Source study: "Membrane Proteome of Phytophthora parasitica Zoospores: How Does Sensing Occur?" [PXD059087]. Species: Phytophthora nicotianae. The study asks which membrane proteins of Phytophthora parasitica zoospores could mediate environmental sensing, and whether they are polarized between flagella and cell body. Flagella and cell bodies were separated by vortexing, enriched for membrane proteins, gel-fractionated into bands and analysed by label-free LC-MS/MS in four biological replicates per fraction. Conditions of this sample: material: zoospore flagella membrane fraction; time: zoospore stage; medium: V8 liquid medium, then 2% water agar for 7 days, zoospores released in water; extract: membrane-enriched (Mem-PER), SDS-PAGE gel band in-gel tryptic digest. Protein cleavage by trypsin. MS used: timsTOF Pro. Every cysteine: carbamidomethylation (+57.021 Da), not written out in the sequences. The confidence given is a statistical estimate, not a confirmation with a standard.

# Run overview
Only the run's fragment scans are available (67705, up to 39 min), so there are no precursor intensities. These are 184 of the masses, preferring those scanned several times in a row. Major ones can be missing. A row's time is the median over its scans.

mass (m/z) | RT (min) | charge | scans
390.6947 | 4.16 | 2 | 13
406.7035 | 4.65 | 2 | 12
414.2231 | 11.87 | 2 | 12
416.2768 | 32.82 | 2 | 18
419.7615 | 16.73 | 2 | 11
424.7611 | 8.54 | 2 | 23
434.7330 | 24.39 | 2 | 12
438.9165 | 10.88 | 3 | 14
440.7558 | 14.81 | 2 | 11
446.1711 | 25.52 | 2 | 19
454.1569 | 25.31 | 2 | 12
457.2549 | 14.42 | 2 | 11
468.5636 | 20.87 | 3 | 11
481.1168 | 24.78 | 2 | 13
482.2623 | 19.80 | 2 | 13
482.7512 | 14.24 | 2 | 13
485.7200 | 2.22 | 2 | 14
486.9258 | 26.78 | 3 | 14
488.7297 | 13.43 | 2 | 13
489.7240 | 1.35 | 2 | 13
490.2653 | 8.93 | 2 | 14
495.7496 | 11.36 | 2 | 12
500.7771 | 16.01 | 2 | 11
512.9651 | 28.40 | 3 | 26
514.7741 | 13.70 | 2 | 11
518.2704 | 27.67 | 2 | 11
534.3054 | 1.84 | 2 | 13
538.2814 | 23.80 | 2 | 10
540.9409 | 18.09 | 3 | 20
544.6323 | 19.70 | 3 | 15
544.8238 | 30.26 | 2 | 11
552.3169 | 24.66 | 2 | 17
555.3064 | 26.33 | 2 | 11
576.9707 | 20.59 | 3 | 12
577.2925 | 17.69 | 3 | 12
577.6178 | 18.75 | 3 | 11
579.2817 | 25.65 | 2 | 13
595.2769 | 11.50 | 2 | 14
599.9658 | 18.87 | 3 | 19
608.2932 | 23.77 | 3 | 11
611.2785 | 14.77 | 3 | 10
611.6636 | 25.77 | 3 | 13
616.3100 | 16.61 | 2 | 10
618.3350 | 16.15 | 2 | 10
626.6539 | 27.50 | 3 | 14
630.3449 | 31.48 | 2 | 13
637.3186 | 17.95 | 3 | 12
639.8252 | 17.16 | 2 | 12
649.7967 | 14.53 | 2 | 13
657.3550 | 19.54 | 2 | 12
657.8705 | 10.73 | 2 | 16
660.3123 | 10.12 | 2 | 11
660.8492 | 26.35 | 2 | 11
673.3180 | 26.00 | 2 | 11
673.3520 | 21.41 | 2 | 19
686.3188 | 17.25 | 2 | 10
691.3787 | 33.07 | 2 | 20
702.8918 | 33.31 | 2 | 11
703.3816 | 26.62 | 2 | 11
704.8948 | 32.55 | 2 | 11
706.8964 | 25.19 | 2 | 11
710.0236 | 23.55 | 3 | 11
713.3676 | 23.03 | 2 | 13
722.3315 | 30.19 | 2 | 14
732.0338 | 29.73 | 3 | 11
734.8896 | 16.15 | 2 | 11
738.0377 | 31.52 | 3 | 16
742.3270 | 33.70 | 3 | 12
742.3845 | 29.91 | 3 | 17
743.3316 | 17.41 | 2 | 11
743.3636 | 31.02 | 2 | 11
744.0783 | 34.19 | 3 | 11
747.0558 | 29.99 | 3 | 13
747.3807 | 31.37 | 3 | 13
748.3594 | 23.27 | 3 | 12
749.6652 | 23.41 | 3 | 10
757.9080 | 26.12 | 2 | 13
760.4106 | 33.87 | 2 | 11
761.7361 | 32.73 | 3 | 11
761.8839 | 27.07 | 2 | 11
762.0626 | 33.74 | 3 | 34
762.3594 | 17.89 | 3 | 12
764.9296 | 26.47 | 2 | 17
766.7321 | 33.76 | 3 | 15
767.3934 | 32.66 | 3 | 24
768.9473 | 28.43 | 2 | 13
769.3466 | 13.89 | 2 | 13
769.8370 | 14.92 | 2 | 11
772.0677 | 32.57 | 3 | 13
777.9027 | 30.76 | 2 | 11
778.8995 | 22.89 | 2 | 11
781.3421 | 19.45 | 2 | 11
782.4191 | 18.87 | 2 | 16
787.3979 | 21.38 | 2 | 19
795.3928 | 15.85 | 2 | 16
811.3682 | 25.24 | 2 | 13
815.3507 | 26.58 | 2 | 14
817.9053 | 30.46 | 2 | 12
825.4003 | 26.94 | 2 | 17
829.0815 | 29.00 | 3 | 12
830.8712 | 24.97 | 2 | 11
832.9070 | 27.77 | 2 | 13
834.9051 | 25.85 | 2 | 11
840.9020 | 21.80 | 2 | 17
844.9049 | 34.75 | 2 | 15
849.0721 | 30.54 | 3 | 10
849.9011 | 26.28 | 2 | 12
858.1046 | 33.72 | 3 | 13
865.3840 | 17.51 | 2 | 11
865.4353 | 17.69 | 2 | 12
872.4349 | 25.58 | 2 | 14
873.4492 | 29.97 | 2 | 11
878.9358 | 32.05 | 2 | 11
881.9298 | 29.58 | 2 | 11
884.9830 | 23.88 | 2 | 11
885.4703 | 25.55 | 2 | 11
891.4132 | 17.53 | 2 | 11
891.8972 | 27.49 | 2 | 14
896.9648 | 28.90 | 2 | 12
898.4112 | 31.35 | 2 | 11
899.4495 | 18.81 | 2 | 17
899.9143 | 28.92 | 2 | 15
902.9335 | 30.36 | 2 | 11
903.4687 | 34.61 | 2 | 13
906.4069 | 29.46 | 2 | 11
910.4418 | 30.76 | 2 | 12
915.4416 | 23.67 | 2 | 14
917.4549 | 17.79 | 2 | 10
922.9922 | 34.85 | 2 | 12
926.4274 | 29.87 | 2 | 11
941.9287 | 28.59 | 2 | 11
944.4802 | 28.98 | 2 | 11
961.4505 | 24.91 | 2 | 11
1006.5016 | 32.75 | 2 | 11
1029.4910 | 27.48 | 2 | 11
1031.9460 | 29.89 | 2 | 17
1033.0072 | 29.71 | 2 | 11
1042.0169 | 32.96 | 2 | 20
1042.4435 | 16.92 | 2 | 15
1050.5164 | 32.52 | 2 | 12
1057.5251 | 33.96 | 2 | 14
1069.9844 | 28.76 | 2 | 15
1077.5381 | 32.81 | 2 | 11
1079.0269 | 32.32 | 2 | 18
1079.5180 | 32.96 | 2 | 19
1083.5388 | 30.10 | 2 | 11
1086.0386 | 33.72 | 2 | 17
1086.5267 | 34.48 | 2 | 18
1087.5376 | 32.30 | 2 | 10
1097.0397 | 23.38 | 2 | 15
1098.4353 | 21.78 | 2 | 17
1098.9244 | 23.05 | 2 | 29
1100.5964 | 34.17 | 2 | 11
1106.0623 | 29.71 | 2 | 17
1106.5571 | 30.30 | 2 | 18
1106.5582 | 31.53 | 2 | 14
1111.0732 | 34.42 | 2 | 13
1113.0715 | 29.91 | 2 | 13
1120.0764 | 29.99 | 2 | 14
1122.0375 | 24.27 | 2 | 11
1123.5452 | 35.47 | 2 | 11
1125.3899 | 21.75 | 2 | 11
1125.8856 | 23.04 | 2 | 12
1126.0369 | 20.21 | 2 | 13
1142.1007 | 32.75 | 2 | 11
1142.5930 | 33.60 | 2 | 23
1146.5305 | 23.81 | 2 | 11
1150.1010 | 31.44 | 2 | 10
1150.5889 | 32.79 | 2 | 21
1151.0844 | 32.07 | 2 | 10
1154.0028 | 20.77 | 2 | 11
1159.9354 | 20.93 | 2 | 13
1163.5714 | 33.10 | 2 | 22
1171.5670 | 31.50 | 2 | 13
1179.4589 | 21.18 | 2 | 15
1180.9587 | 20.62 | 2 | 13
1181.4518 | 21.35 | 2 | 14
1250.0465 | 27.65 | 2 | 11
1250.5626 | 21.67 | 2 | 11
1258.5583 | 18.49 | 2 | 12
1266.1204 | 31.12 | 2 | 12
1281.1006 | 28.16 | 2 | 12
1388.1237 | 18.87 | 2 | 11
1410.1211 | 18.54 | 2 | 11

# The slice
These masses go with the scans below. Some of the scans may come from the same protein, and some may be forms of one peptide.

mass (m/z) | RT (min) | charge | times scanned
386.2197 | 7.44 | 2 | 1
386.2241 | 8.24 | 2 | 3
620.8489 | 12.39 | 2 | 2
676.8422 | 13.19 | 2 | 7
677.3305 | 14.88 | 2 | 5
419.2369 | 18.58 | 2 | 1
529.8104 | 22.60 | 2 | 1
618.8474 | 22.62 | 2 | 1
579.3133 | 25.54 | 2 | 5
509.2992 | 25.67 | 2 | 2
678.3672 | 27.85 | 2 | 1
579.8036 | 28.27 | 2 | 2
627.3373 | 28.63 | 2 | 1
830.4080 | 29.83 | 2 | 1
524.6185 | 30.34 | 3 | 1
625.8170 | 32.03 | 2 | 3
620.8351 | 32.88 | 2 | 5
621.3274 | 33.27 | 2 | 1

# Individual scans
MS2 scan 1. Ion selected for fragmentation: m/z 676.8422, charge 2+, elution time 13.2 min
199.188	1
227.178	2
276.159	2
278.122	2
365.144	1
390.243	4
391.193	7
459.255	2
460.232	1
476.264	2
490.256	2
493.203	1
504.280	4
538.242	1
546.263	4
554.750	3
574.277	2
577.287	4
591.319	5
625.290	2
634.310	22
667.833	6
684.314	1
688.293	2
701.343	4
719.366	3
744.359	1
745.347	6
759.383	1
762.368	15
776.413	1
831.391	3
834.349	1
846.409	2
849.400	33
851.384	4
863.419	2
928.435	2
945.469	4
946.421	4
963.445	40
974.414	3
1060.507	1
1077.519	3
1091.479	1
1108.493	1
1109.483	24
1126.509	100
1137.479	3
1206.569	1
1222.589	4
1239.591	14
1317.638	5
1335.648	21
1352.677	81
Plausible peptides:
- LIYNSQGSVDEK (99%)
Ion assignments:
227.178 → b2
276.159 → y2
390.243 → b3
490.256 → y4
504.280 → b4
554.750 → y10-H2O^2
577.287 → y5
591.319 → b5
634.310 → y6
667.833 → prec-H2O^2
719.366 → b6
744.359 → y7-H2O
745.347 → y7-NH3
759.383 → b7-NH3
762.368 → y7
776.413 → b7
831.391 → y8-H2O
846.409 → b8-NH3
849.400 → y8
863.419 → b8
945.469 → b9-NH3
946.421 → y9-NH3
963.445 → y9
1060.507 → b10-NH3
1077.519 → b10
1108.493 → y10-H2O
1109.483 → y10-NH3
1126.509 → y10
1206.569 → b11
1239.591 → y11
1352.677 → prec

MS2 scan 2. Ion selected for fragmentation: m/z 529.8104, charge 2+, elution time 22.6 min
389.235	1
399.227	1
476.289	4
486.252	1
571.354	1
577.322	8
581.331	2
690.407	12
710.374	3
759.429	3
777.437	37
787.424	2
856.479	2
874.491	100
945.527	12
Plausible peptides:
- IAPSLTSLEK (99%)
Ion assignments:
399.227 → internal-PSLT
577.322 → y5
690.407 → y6
759.429 → y7-H2O
777.437 → y7
856.479 → y8-H2O
874.491 → y8
945.527 → y9

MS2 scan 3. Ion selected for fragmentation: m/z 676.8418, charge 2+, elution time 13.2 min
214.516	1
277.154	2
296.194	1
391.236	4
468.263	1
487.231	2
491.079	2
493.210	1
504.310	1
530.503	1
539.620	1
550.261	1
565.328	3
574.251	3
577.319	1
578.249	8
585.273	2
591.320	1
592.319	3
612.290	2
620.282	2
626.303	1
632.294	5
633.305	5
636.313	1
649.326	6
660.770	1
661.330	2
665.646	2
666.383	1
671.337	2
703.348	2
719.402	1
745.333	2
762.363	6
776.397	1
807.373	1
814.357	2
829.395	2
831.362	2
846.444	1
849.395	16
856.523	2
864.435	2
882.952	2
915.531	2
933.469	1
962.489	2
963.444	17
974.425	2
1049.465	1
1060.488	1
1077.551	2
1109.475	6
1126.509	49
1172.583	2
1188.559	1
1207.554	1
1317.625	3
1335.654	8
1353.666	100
The same precursor as scan 1 and at about the same time. Shared peaks include scan 1's b5, b7, y7, y8, y9 and y10.
Plausible peptides:
- LIYNSQGSVDEK (99%)
Ion assignments:
493.210 → internal-YNSQ
591.320 → b5
745.333 → y7-NH3
762.363 → y7
776.397 → b7
849.395 → y8
962.489 → b9
963.444 → y9
1060.488 → b10-NH3
1109.475 → y10-NH3
1126.509 → y10
1188.559 → b11-H2O

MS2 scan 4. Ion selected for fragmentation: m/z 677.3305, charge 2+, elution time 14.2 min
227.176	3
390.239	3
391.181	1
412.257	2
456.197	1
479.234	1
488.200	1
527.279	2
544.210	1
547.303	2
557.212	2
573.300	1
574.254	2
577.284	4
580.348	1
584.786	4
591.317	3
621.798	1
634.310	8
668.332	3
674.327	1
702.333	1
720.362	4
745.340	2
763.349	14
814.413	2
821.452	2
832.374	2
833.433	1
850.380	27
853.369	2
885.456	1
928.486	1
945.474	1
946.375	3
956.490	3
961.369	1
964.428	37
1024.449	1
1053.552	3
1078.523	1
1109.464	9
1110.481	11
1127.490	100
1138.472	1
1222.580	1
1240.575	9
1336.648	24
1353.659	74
Compared with scan 1, this peptide measures about 0.98 Da heavier. Shared peaks include scan 1's b2, b3, b5, y5 and y6. Shifted by that mass: that scan's y7 to 763.349, y8 to 850.380, y9 to 964.428, y10 to 1127.490, y11 to 1240.575.
Plausible peptides:
- LIYNSQ[+0.9840]GSVDEK (99%)
Ion assignments:
227.176 → b2
390.239 → b3
391.181 → y3
573.300 → b5-H2O
577.284 → y5
591.317 → b5
634.310 → y6
668.332 → prec-H2O^2
720.362 → b6
745.340 → y7-H2O
763.349 → y7
832.374 → y8-H2O
850.380 → y8
945.474 → b9-H2O
964.428 → y9
1078.523 → b10
1109.464 → y10-H2O
1127.490 → y10
1222.580 → y11-H2O
1240.575 → y11
1353.659 → prec

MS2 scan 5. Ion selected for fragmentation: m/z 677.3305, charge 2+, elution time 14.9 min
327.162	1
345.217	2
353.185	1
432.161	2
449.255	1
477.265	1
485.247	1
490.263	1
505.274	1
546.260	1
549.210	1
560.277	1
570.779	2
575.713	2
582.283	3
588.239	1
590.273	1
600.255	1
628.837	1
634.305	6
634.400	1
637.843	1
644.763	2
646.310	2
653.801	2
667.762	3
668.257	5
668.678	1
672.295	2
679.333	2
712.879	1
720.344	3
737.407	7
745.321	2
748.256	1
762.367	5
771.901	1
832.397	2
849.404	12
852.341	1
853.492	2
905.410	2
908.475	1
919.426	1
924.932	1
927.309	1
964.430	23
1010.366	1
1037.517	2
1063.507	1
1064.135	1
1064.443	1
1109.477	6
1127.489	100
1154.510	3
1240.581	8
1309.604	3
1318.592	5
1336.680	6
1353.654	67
Same precursor as scan 4. A modification may sit on another residue here, which would move the fragments between the two sites. Shared peaks include that scan's y6, y9, y10 and y11.
Plausible peptides:
- LIYN[+0.9840]SQGSVDEK (99%)
Ion assignments:
490.263 → y4
505.274 → b4
634.305 → y6
762.367 → y7
849.404 → y8
964.430 → y9
1109.477 → y10-H2O
1127.489 → y10
1240.581 → y11
1353.654 → prec

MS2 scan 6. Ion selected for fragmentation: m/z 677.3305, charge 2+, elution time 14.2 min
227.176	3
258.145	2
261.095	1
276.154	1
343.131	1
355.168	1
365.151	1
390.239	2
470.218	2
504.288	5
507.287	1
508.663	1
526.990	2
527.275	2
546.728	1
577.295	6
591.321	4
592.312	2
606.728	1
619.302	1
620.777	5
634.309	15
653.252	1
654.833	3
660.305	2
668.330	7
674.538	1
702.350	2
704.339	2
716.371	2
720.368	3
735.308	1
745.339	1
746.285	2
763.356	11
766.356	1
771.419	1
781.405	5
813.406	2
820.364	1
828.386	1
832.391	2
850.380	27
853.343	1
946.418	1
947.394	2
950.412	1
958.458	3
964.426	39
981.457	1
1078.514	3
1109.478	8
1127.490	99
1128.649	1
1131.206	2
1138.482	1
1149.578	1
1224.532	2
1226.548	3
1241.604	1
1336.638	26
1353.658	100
The same precursor as scan 4 and at about the same time. The peaks in common include that scan's b5, b6, b10, y6, y7, y8, y9 and y10.
Plausible peptides:
- LIYNSQ[+0.9840]GSVDEK (99%)
Ion assignments:
227.176 → b2
258.145 → y2-H2O
276.154 → y2
390.239 → b3
504.288 → b4
591.321 → b5
620.777 → y11^2
634.309 → y6
668.330 → prec-H2O^2
702.350 → b6-H2O
720.368 → b6
745.339 → y7-H2O
763.356 → y7
850.380 → y8
946.418 → y9-H2O
947.394 → y9-NH3
964.426 → y9
1078.514 → b10
1109.478 → y10-H2O
1127.490 → y10
1353.658 → prec

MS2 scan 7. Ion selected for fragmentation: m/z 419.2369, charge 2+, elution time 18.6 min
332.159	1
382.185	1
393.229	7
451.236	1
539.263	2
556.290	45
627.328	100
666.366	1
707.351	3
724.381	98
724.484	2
Plausible peptides:
- IPAYFAR (99%)
Ion assignments:
332.159 → internal-PAY
393.229 → y3
539.263 → y4-NH3
556.290 → y4
627.328 → y5
707.351 → y6-NH3
724.381 → y6

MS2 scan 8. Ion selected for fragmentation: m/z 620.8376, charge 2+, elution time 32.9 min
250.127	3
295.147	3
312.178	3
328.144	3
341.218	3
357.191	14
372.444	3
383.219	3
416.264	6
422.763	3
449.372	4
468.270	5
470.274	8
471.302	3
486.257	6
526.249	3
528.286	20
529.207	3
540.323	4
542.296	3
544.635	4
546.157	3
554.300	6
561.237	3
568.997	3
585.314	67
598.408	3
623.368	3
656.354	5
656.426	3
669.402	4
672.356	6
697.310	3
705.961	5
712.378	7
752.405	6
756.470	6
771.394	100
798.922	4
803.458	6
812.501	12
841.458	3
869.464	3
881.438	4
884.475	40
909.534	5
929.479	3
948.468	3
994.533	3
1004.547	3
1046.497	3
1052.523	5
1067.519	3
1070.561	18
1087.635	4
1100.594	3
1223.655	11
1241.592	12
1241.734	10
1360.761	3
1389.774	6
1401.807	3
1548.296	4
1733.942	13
Plausible peptides:
- GIWLWGQPQR (99%)
Ion assignments:
357.191 → b3
470.274 → b4
528.286 → y4
585.314 → y5
656.354 → b5
771.394 → y6
884.475 → y7
1070.561 → y8

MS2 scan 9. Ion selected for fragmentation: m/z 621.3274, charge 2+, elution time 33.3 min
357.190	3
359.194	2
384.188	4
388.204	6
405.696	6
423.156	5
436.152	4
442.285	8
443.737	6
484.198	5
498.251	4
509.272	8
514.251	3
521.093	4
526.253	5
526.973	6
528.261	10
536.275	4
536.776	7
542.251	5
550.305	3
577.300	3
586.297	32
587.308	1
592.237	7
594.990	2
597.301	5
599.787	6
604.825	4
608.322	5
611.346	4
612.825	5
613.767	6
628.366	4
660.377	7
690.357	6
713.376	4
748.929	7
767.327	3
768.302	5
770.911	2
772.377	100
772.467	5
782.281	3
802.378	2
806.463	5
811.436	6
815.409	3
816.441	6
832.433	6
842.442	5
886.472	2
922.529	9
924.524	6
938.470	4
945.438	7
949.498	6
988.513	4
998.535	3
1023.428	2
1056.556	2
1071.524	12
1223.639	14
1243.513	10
Against scan 8, this peptide measures about 0.98 Da heavier. Shared peaks include that scan's b3. Moved by the same mass: scan 8's y5 to 586.297, y6 to 772.377, y8 to 1071.524.
Plausible peptides:
- GIWLWGQPQ[+0.9840]R (85%)
- GIWLWGQ[+0.9840]PQR (10%)
Positional isomers that this scan does not fully resolve.
Ion assignments for the first candidate:
357.190 → b3
384.188 → y3-NH3
536.275 → y8^2
586.297 → y5
713.376 → b6
772.377 → y6
938.470 → b8
1071.524 → y8

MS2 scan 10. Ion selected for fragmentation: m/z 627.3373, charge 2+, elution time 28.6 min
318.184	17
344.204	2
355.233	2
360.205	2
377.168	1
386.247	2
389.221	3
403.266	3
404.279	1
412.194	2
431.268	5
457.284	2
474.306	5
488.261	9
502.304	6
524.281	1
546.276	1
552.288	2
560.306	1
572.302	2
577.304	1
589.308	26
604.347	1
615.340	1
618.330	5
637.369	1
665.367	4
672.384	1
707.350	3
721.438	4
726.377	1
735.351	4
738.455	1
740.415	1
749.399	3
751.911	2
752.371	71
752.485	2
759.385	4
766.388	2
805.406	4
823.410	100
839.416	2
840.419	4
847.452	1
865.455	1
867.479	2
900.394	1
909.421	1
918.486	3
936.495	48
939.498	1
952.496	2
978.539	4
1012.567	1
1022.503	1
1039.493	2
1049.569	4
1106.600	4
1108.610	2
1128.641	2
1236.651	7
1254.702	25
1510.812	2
Plausible peptides:
- FGLLAYTQQGR (99%)
Ion assignments:
318.184 → b3
355.233 → internal-GLLA
360.205 → y3
431.268 → b4
474.306 → a5
488.261 → y4
502.304 → b5
589.308 → y5
618.330 → prec-H2O^2
665.367 → b6
735.351 → y6-NH3
752.371 → y6
805.406 → y7-H2O
823.410 → y7
918.486 → y8-H2O
936.495 → y8
1049.569 → y9
1106.600 → y10

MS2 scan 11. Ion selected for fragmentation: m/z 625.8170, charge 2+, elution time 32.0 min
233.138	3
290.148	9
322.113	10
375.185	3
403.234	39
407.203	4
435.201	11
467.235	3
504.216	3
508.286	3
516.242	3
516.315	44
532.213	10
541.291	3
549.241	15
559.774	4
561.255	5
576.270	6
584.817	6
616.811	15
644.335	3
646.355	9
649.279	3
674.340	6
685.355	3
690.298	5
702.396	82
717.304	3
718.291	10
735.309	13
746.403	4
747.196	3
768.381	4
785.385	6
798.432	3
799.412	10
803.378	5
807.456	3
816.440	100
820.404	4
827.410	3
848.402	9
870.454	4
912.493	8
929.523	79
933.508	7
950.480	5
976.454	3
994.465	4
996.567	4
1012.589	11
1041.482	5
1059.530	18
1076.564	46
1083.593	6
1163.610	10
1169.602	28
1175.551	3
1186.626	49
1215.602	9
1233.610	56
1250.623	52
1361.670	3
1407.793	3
Plausible peptides:
- SSM[+15.9949]LNWLLDR (99%)
Ion assignments:
290.148 → y2
322.113 → b3
403.234 → y3
435.201 → b4
516.315 → y4
532.213 → b5-NH3
549.241 → b5
561.255 → internal-M[+15.9949]LNW
616.811 → prec-H2O^2
702.396 → y5
717.304 → b6-H2O
718.291 → b6-NH3
735.309 → b6
798.432 → y6-H2O
799.412 → y6-NH3
816.440 → y6
820.404 → a7
848.402 → b7
912.493 → y7-NH3
929.523 → y7
1059.530 → y8-NH3
1076.564 → y8
1163.610 → y9
1250.623 → prec

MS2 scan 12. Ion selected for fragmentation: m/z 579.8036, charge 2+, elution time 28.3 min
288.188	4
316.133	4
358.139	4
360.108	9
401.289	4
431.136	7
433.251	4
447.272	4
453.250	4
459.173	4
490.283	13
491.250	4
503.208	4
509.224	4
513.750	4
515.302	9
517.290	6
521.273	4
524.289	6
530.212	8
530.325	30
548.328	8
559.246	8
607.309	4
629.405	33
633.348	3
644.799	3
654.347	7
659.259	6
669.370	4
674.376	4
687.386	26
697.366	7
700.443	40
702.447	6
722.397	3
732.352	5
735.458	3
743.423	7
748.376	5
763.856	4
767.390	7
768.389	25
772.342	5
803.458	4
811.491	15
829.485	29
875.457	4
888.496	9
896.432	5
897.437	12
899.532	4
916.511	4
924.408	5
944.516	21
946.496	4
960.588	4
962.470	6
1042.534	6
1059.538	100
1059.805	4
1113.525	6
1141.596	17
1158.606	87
Plausible peptides:
- VN[+0.9840]DEAVELLR (99%)
Ion assignments:
360.108 → internal-N[+0.9840]DE
401.289 → y3
459.173 → b4
521.273 → y9-H2O^2
530.212 → b5
530.325 → y4
629.405 → y5
700.443 → y6
829.485 → y7
944.516 → y8
1059.538 → y9
1158.606 → prec

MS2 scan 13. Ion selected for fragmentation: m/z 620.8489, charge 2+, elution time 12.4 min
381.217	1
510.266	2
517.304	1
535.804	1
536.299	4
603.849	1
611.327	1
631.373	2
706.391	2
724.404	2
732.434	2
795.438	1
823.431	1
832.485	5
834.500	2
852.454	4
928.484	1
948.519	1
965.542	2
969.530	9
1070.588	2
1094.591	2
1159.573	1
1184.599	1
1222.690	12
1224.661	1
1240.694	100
Plausible peptides:
- GITHTTIQIEK (99%)
Ion assignments:
510.266 → b5
517.304 → y4
535.804 → y9^2
706.391 → b7-H2O
724.404 → b7
832.485 → y7
852.454 → b8
948.519 → b9-NH3
965.542 → b9
969.530 → y8
1070.588 → y9
1094.591 → b10
1240.694 → prec

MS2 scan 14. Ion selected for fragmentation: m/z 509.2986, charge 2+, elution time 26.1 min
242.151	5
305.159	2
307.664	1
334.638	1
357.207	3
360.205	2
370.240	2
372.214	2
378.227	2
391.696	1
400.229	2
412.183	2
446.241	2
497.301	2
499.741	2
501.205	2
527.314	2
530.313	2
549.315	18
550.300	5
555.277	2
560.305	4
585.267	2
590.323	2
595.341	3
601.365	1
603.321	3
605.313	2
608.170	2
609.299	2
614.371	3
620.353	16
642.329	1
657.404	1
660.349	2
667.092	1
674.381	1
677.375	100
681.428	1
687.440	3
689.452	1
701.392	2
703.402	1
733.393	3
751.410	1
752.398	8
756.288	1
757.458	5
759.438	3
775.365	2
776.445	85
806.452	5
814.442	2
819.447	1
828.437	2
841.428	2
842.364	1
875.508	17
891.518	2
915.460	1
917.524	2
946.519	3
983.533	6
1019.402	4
Plausible peptides:
- AAVVGAGFLGR (99%)
Ion assignments:
242.151 → b3
549.315 → y5
603.321 → y6-NH3
620.353 → y6
660.349 → y7-NH3
677.375 → y7
776.445 → y8
875.508 → y9

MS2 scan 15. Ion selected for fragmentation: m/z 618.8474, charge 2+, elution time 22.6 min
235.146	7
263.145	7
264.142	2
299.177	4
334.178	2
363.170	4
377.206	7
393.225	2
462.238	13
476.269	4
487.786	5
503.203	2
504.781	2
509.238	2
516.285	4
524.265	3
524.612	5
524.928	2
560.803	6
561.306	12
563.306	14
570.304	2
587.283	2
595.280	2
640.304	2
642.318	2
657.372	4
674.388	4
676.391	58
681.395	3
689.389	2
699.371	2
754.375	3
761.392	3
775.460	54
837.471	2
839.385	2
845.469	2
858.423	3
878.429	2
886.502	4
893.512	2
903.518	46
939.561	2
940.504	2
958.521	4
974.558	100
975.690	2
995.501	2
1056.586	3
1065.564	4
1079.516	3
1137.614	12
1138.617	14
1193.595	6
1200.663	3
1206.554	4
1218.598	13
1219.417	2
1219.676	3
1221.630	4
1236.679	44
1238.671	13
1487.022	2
Plausible peptides:
- VYAQVLSVTEK (99%)
Ion assignments:
235.146 → a2
334.178 → b3
363.170 → internal-YAQ
377.206 → y3
462.238 → b4
476.269 → y4
487.786 → y9^2
560.803 → y10-NH3^2
561.306 → b5
563.306 → y5
674.388 → b6
676.391 → y6
775.460 → y7
903.518 → y8
974.558 → y9
1137.614 → y10
1138.617 → y10 isotope

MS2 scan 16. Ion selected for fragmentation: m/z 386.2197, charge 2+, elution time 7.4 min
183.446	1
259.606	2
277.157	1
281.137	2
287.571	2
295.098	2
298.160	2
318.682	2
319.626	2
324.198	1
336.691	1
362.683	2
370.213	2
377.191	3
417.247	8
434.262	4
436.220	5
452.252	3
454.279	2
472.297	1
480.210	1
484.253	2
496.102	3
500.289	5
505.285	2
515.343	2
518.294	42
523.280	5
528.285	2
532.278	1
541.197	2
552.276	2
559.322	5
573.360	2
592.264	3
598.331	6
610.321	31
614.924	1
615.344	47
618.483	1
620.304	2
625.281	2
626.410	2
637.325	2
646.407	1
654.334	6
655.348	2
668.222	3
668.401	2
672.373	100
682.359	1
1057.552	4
Plausible peptides:
- VGPTIER (90%)
Ion assignments:
336.691 → y6^2
417.247 → y3
500.289 → y4-H2O
518.294 → y4
598.331 → y5-NH3
615.344 → y5
655.348 → y6-NH3
672.373 → y6

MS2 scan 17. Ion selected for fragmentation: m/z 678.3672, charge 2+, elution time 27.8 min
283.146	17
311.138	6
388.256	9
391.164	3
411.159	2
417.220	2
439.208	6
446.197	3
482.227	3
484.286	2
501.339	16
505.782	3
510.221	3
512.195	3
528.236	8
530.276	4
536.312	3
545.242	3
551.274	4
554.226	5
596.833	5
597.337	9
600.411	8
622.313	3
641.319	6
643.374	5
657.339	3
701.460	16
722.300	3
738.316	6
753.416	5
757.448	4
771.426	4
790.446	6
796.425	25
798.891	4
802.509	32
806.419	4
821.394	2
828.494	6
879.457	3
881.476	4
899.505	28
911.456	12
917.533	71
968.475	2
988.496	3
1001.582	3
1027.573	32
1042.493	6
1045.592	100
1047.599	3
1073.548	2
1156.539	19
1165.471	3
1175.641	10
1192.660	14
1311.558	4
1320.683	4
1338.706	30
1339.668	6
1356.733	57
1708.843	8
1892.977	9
Plausible peptides:
- YFQDTTVLLQK (99%)
Ion assignments:
283.146 → a2
311.138 → b2
388.256 → y3
391.164 → internal-FQD
501.339 → y4
554.226 → b4
596.833 → y10^2
600.411 → y5
701.460 → y6
738.316 → b6-H2O
802.509 → y7
917.533 → y8
968.475 → b8
1027.573 → y9-H2O
1045.592 → y9
1175.641 → y10-NH3
1192.660 → y10

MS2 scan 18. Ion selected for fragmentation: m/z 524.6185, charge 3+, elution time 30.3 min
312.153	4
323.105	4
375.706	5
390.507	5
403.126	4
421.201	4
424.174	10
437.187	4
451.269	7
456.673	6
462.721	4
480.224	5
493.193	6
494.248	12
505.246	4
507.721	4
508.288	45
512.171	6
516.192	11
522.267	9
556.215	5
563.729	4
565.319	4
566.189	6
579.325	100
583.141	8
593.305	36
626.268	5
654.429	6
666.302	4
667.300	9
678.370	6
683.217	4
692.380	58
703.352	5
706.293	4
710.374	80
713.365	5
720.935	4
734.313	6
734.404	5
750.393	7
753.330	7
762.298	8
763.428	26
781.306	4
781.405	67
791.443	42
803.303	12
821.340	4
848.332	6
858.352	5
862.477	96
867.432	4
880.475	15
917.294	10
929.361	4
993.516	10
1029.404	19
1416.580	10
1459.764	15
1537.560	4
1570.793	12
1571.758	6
Plausible peptides:
- IDGHVAVVAMAGLYR (99%)
Ion assignments:
451.269 → y3
508.288 → y4
522.267 → b5
579.325 → y5
593.305 → b6
692.380 → b7
710.374 → y6
781.405 → y7
791.443 → b8
862.477 → b9
880.475 → y8
993.516 → b10

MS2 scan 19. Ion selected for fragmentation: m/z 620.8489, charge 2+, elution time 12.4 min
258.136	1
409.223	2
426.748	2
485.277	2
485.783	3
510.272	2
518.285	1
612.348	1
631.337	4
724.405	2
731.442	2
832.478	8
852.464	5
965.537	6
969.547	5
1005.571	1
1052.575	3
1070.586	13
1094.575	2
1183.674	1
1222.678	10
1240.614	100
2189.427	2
The same precursor as scan 13 and at about the same time. The peaks in common include that scan's b5, b7, b8, b9, b10, y7, y8 and y9.
Plausible peptides:
- GITHTTIQIEK (99%)
Ion assignments:
409.223 → b4
485.277 → y8^2
510.272 → b5
612.348 → prec-NH3^2
724.405 → b7
731.442 → y6
832.478 → y7
852.464 → b8
965.537 → b9
969.547 → y8
1052.575 → y9-H2O
1070.586 → y9
1094.575 → b10
1183.674 → y10

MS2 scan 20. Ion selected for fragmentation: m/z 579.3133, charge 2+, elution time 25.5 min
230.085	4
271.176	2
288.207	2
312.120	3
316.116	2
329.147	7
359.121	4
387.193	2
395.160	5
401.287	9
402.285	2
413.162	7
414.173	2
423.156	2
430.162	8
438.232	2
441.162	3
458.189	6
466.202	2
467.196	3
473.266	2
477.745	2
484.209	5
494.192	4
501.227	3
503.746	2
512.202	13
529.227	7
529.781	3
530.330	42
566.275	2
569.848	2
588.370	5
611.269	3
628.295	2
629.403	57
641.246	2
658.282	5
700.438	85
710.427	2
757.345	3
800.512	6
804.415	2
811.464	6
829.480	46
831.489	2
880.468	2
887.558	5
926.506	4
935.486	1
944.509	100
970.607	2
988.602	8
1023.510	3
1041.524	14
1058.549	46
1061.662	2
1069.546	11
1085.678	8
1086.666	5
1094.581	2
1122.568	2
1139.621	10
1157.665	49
Against scan 12, the neutral mass is about 0.98 Da lighter. Shared peaks include scan 12's y3, y4, y5, y6, y7 and y8. Shifted by that mass: scan 12's b4 to 458.189, b5 to 529.227, y9 to 1058.549.
Plausible peptides:
- VNDEAVELLR (99%)
Ion assignments:
271.176 → y2-NH3
288.207 → y2
312.120 → b3-NH3
316.116 → internal-DEA
329.147 → b3
359.121 → internal-NDE
401.287 → y3
430.162 → internal-NDEA
441.162 → b4-NH3
458.189 → b4
512.202 → b5-NH3
529.227 → b5
529.781 → y9^2
530.330 → y4
611.269 → b6-NH3
628.295 → b6
629.403 → y5
700.438 → y6
757.345 → b7
811.464 → y7-H2O
829.480 → y7
926.506 → y8-H2O
944.509 → y8
1041.524 → y9-NH3
1058.549 → y9

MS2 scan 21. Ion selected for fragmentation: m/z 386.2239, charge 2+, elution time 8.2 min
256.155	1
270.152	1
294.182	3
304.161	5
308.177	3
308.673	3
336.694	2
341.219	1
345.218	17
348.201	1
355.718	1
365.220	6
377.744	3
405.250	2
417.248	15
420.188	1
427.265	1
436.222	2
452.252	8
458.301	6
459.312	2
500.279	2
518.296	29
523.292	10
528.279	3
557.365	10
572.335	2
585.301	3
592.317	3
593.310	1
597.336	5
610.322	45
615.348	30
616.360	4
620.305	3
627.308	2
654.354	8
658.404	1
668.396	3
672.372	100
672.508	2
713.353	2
The same precursor as scan 16. The peaks in common include that scan's y3, y4, y5, y6 and y6^2.
Plausible peptides:
- VGPTIER (99%)
Ion assignments:
304.161 → y2
308.177 → y5^2
336.694 → y6^2
417.248 → y3
500.279 → y4-H2O
518.296 → y4
597.336 → b6
615.348 → y5
654.354 → y6-H2O
672.372 → y6
Probable co-eluting peptide: YSASAFK/2 at m/z 387.20, with y2 294.182, y3 365.220, y4 452.252, y5 523.292, y6 610.322

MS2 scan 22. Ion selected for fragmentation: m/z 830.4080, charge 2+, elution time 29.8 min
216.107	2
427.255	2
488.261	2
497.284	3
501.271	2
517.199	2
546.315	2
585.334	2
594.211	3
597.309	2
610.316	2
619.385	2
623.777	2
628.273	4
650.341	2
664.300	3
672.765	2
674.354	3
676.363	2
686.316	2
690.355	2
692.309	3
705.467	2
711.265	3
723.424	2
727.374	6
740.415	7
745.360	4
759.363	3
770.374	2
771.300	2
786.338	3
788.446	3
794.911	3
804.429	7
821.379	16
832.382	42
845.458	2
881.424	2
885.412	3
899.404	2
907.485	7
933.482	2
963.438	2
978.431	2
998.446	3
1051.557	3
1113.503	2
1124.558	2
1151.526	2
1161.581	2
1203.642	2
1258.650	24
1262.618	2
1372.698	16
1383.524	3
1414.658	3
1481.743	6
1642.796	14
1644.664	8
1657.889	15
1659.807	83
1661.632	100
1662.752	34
Plausible peptides:
- WTNPEVEANMELVK (90%)
Ion assignments:
628.273 → b5
804.429 → y7
933.482 → y8
1161.581 → y10
1258.650 → y11
1372.698 → y12
1414.658 → b12

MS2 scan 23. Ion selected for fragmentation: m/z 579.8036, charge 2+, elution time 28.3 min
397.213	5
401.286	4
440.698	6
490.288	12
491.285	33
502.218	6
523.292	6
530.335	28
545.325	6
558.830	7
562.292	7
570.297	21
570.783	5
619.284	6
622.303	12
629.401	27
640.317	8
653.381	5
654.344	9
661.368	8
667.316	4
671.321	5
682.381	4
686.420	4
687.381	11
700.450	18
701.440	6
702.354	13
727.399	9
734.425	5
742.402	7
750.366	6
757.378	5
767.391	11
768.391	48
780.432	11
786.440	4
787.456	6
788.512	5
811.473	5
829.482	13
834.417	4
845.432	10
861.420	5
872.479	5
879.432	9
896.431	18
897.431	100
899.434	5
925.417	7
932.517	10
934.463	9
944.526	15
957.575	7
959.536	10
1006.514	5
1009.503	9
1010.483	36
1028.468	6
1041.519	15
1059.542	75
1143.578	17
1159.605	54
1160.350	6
Same precursor as scan 12 and at about the same time. The peaks in common include that scan's y3, y4, y5, y6, y7, y8 and y9.
Plausible peptides:
- VN[+0.9840]DEAVELLR (99%)
Ion assignments:
401.286 → y3
530.335 → y4
629.401 → y5
700.450 → y6
811.473 → y7-H2O
829.482 → y7
944.526 → y8
1041.519 → y9-H2O
1059.542 → y9

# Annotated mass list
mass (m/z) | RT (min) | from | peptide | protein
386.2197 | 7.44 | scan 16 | VGPTIER | Interferon-induced guanylate-binding protein 1 (A0A0W8D1T1)
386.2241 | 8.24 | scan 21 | VGPTIER | Interferon-induced guanylate-binding protein 1 (A0A0W8D1T1)
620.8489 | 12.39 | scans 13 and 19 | GITHTTIQIEK | Cation diffusion facilitator family transporter (W2NBE5)
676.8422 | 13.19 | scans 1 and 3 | LIYNSQGSVDEK | Interferon-induced guanylate-binding protein 1 (A0A0W8D1T1)
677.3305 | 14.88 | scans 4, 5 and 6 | LIYNSQ[+0.9840]GSVDEK | Interferon-induced guanylate-binding protein 1 (A0A0W8D1T1)
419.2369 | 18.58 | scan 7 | IPAYFAR | Valine--tRNA ligase, mitochondrial (W2MSA0)
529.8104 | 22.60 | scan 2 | IAPSLTSLEK | Valine--tRNA ligase, mitochondrial (W2MSA0)
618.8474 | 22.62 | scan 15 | VYAQVLSVTEK | Crystallin J1A (W2ITA9)
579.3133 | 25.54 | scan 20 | VNDEAVELLR | Interferon-induced guanylate-binding protein 1 (A0A0W8D1T1)
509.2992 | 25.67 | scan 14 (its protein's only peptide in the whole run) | AAVVGAGFLGR | 3-hydroxybutyryl-CoA dehydrogenase (W2FXY5) (rests on one peptide)
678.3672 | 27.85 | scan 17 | YFQDTTVLLQK | Crystallin J1A (W2ITA9)
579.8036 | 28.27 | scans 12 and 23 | VN[+0.9840]DEAVELLR | Interferon-induced guanylate-binding protein 1 (A0A0W8D1T1)
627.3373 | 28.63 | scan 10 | FGLLAYTQQGR | Valine--tRNA ligase, mitochondrial (W2MSA0)
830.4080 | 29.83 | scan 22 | WTNPEVEANMELVK | Valine--tRNA ligase, mitochondrial (W2MSA0)
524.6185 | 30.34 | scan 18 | IDGHVAVVAMAGLYR | Interferon-induced guanylate-binding protein 1 (A0A0W8D1T1)
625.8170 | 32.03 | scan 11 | SSM[+15.9949]LNWLLDR | Interferon-induced guanylate-binding protein 1 (A0A0W8D1T1)
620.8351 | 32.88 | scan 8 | GIWLWGQPQR | Interferon-induced guanylate-binding protein 1 (A0A0W8D1T1)
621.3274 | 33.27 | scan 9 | GIWLWGQPQ[+0.9840]R (site uncertain) | Interferon-induced guanylate-binding protein 1 (A0A0W8D1T1)

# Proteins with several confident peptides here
- Scans 1, 3, 4, 5, 6, 8, 9, 11, 12, 16, 18, 20, 21 and 23: 6 peptides of Interferon-induced guanylate-binding protein 1 (AM587_10006263, A0A0W8D1T1). These scans cover residues 23-32, 34-48, 52-61, 67-73, 77-86 and 129-140 of its 630 residues.
- Scans 2, 7, 10 and 22: 4 peptides of Valine--tRNA ligase, mitochondrial (L914_14613, W2MSA0). These scans cover residues 539-545, 733-743, 909-922 and 1021-1030 of its 1074 residues.
- Scans 15 and 17: 2 peptides of Crystallin J1A (AM587_10007955, W2ITA9). These scans cover residues 197-207 and 351-361 of its 364 residues.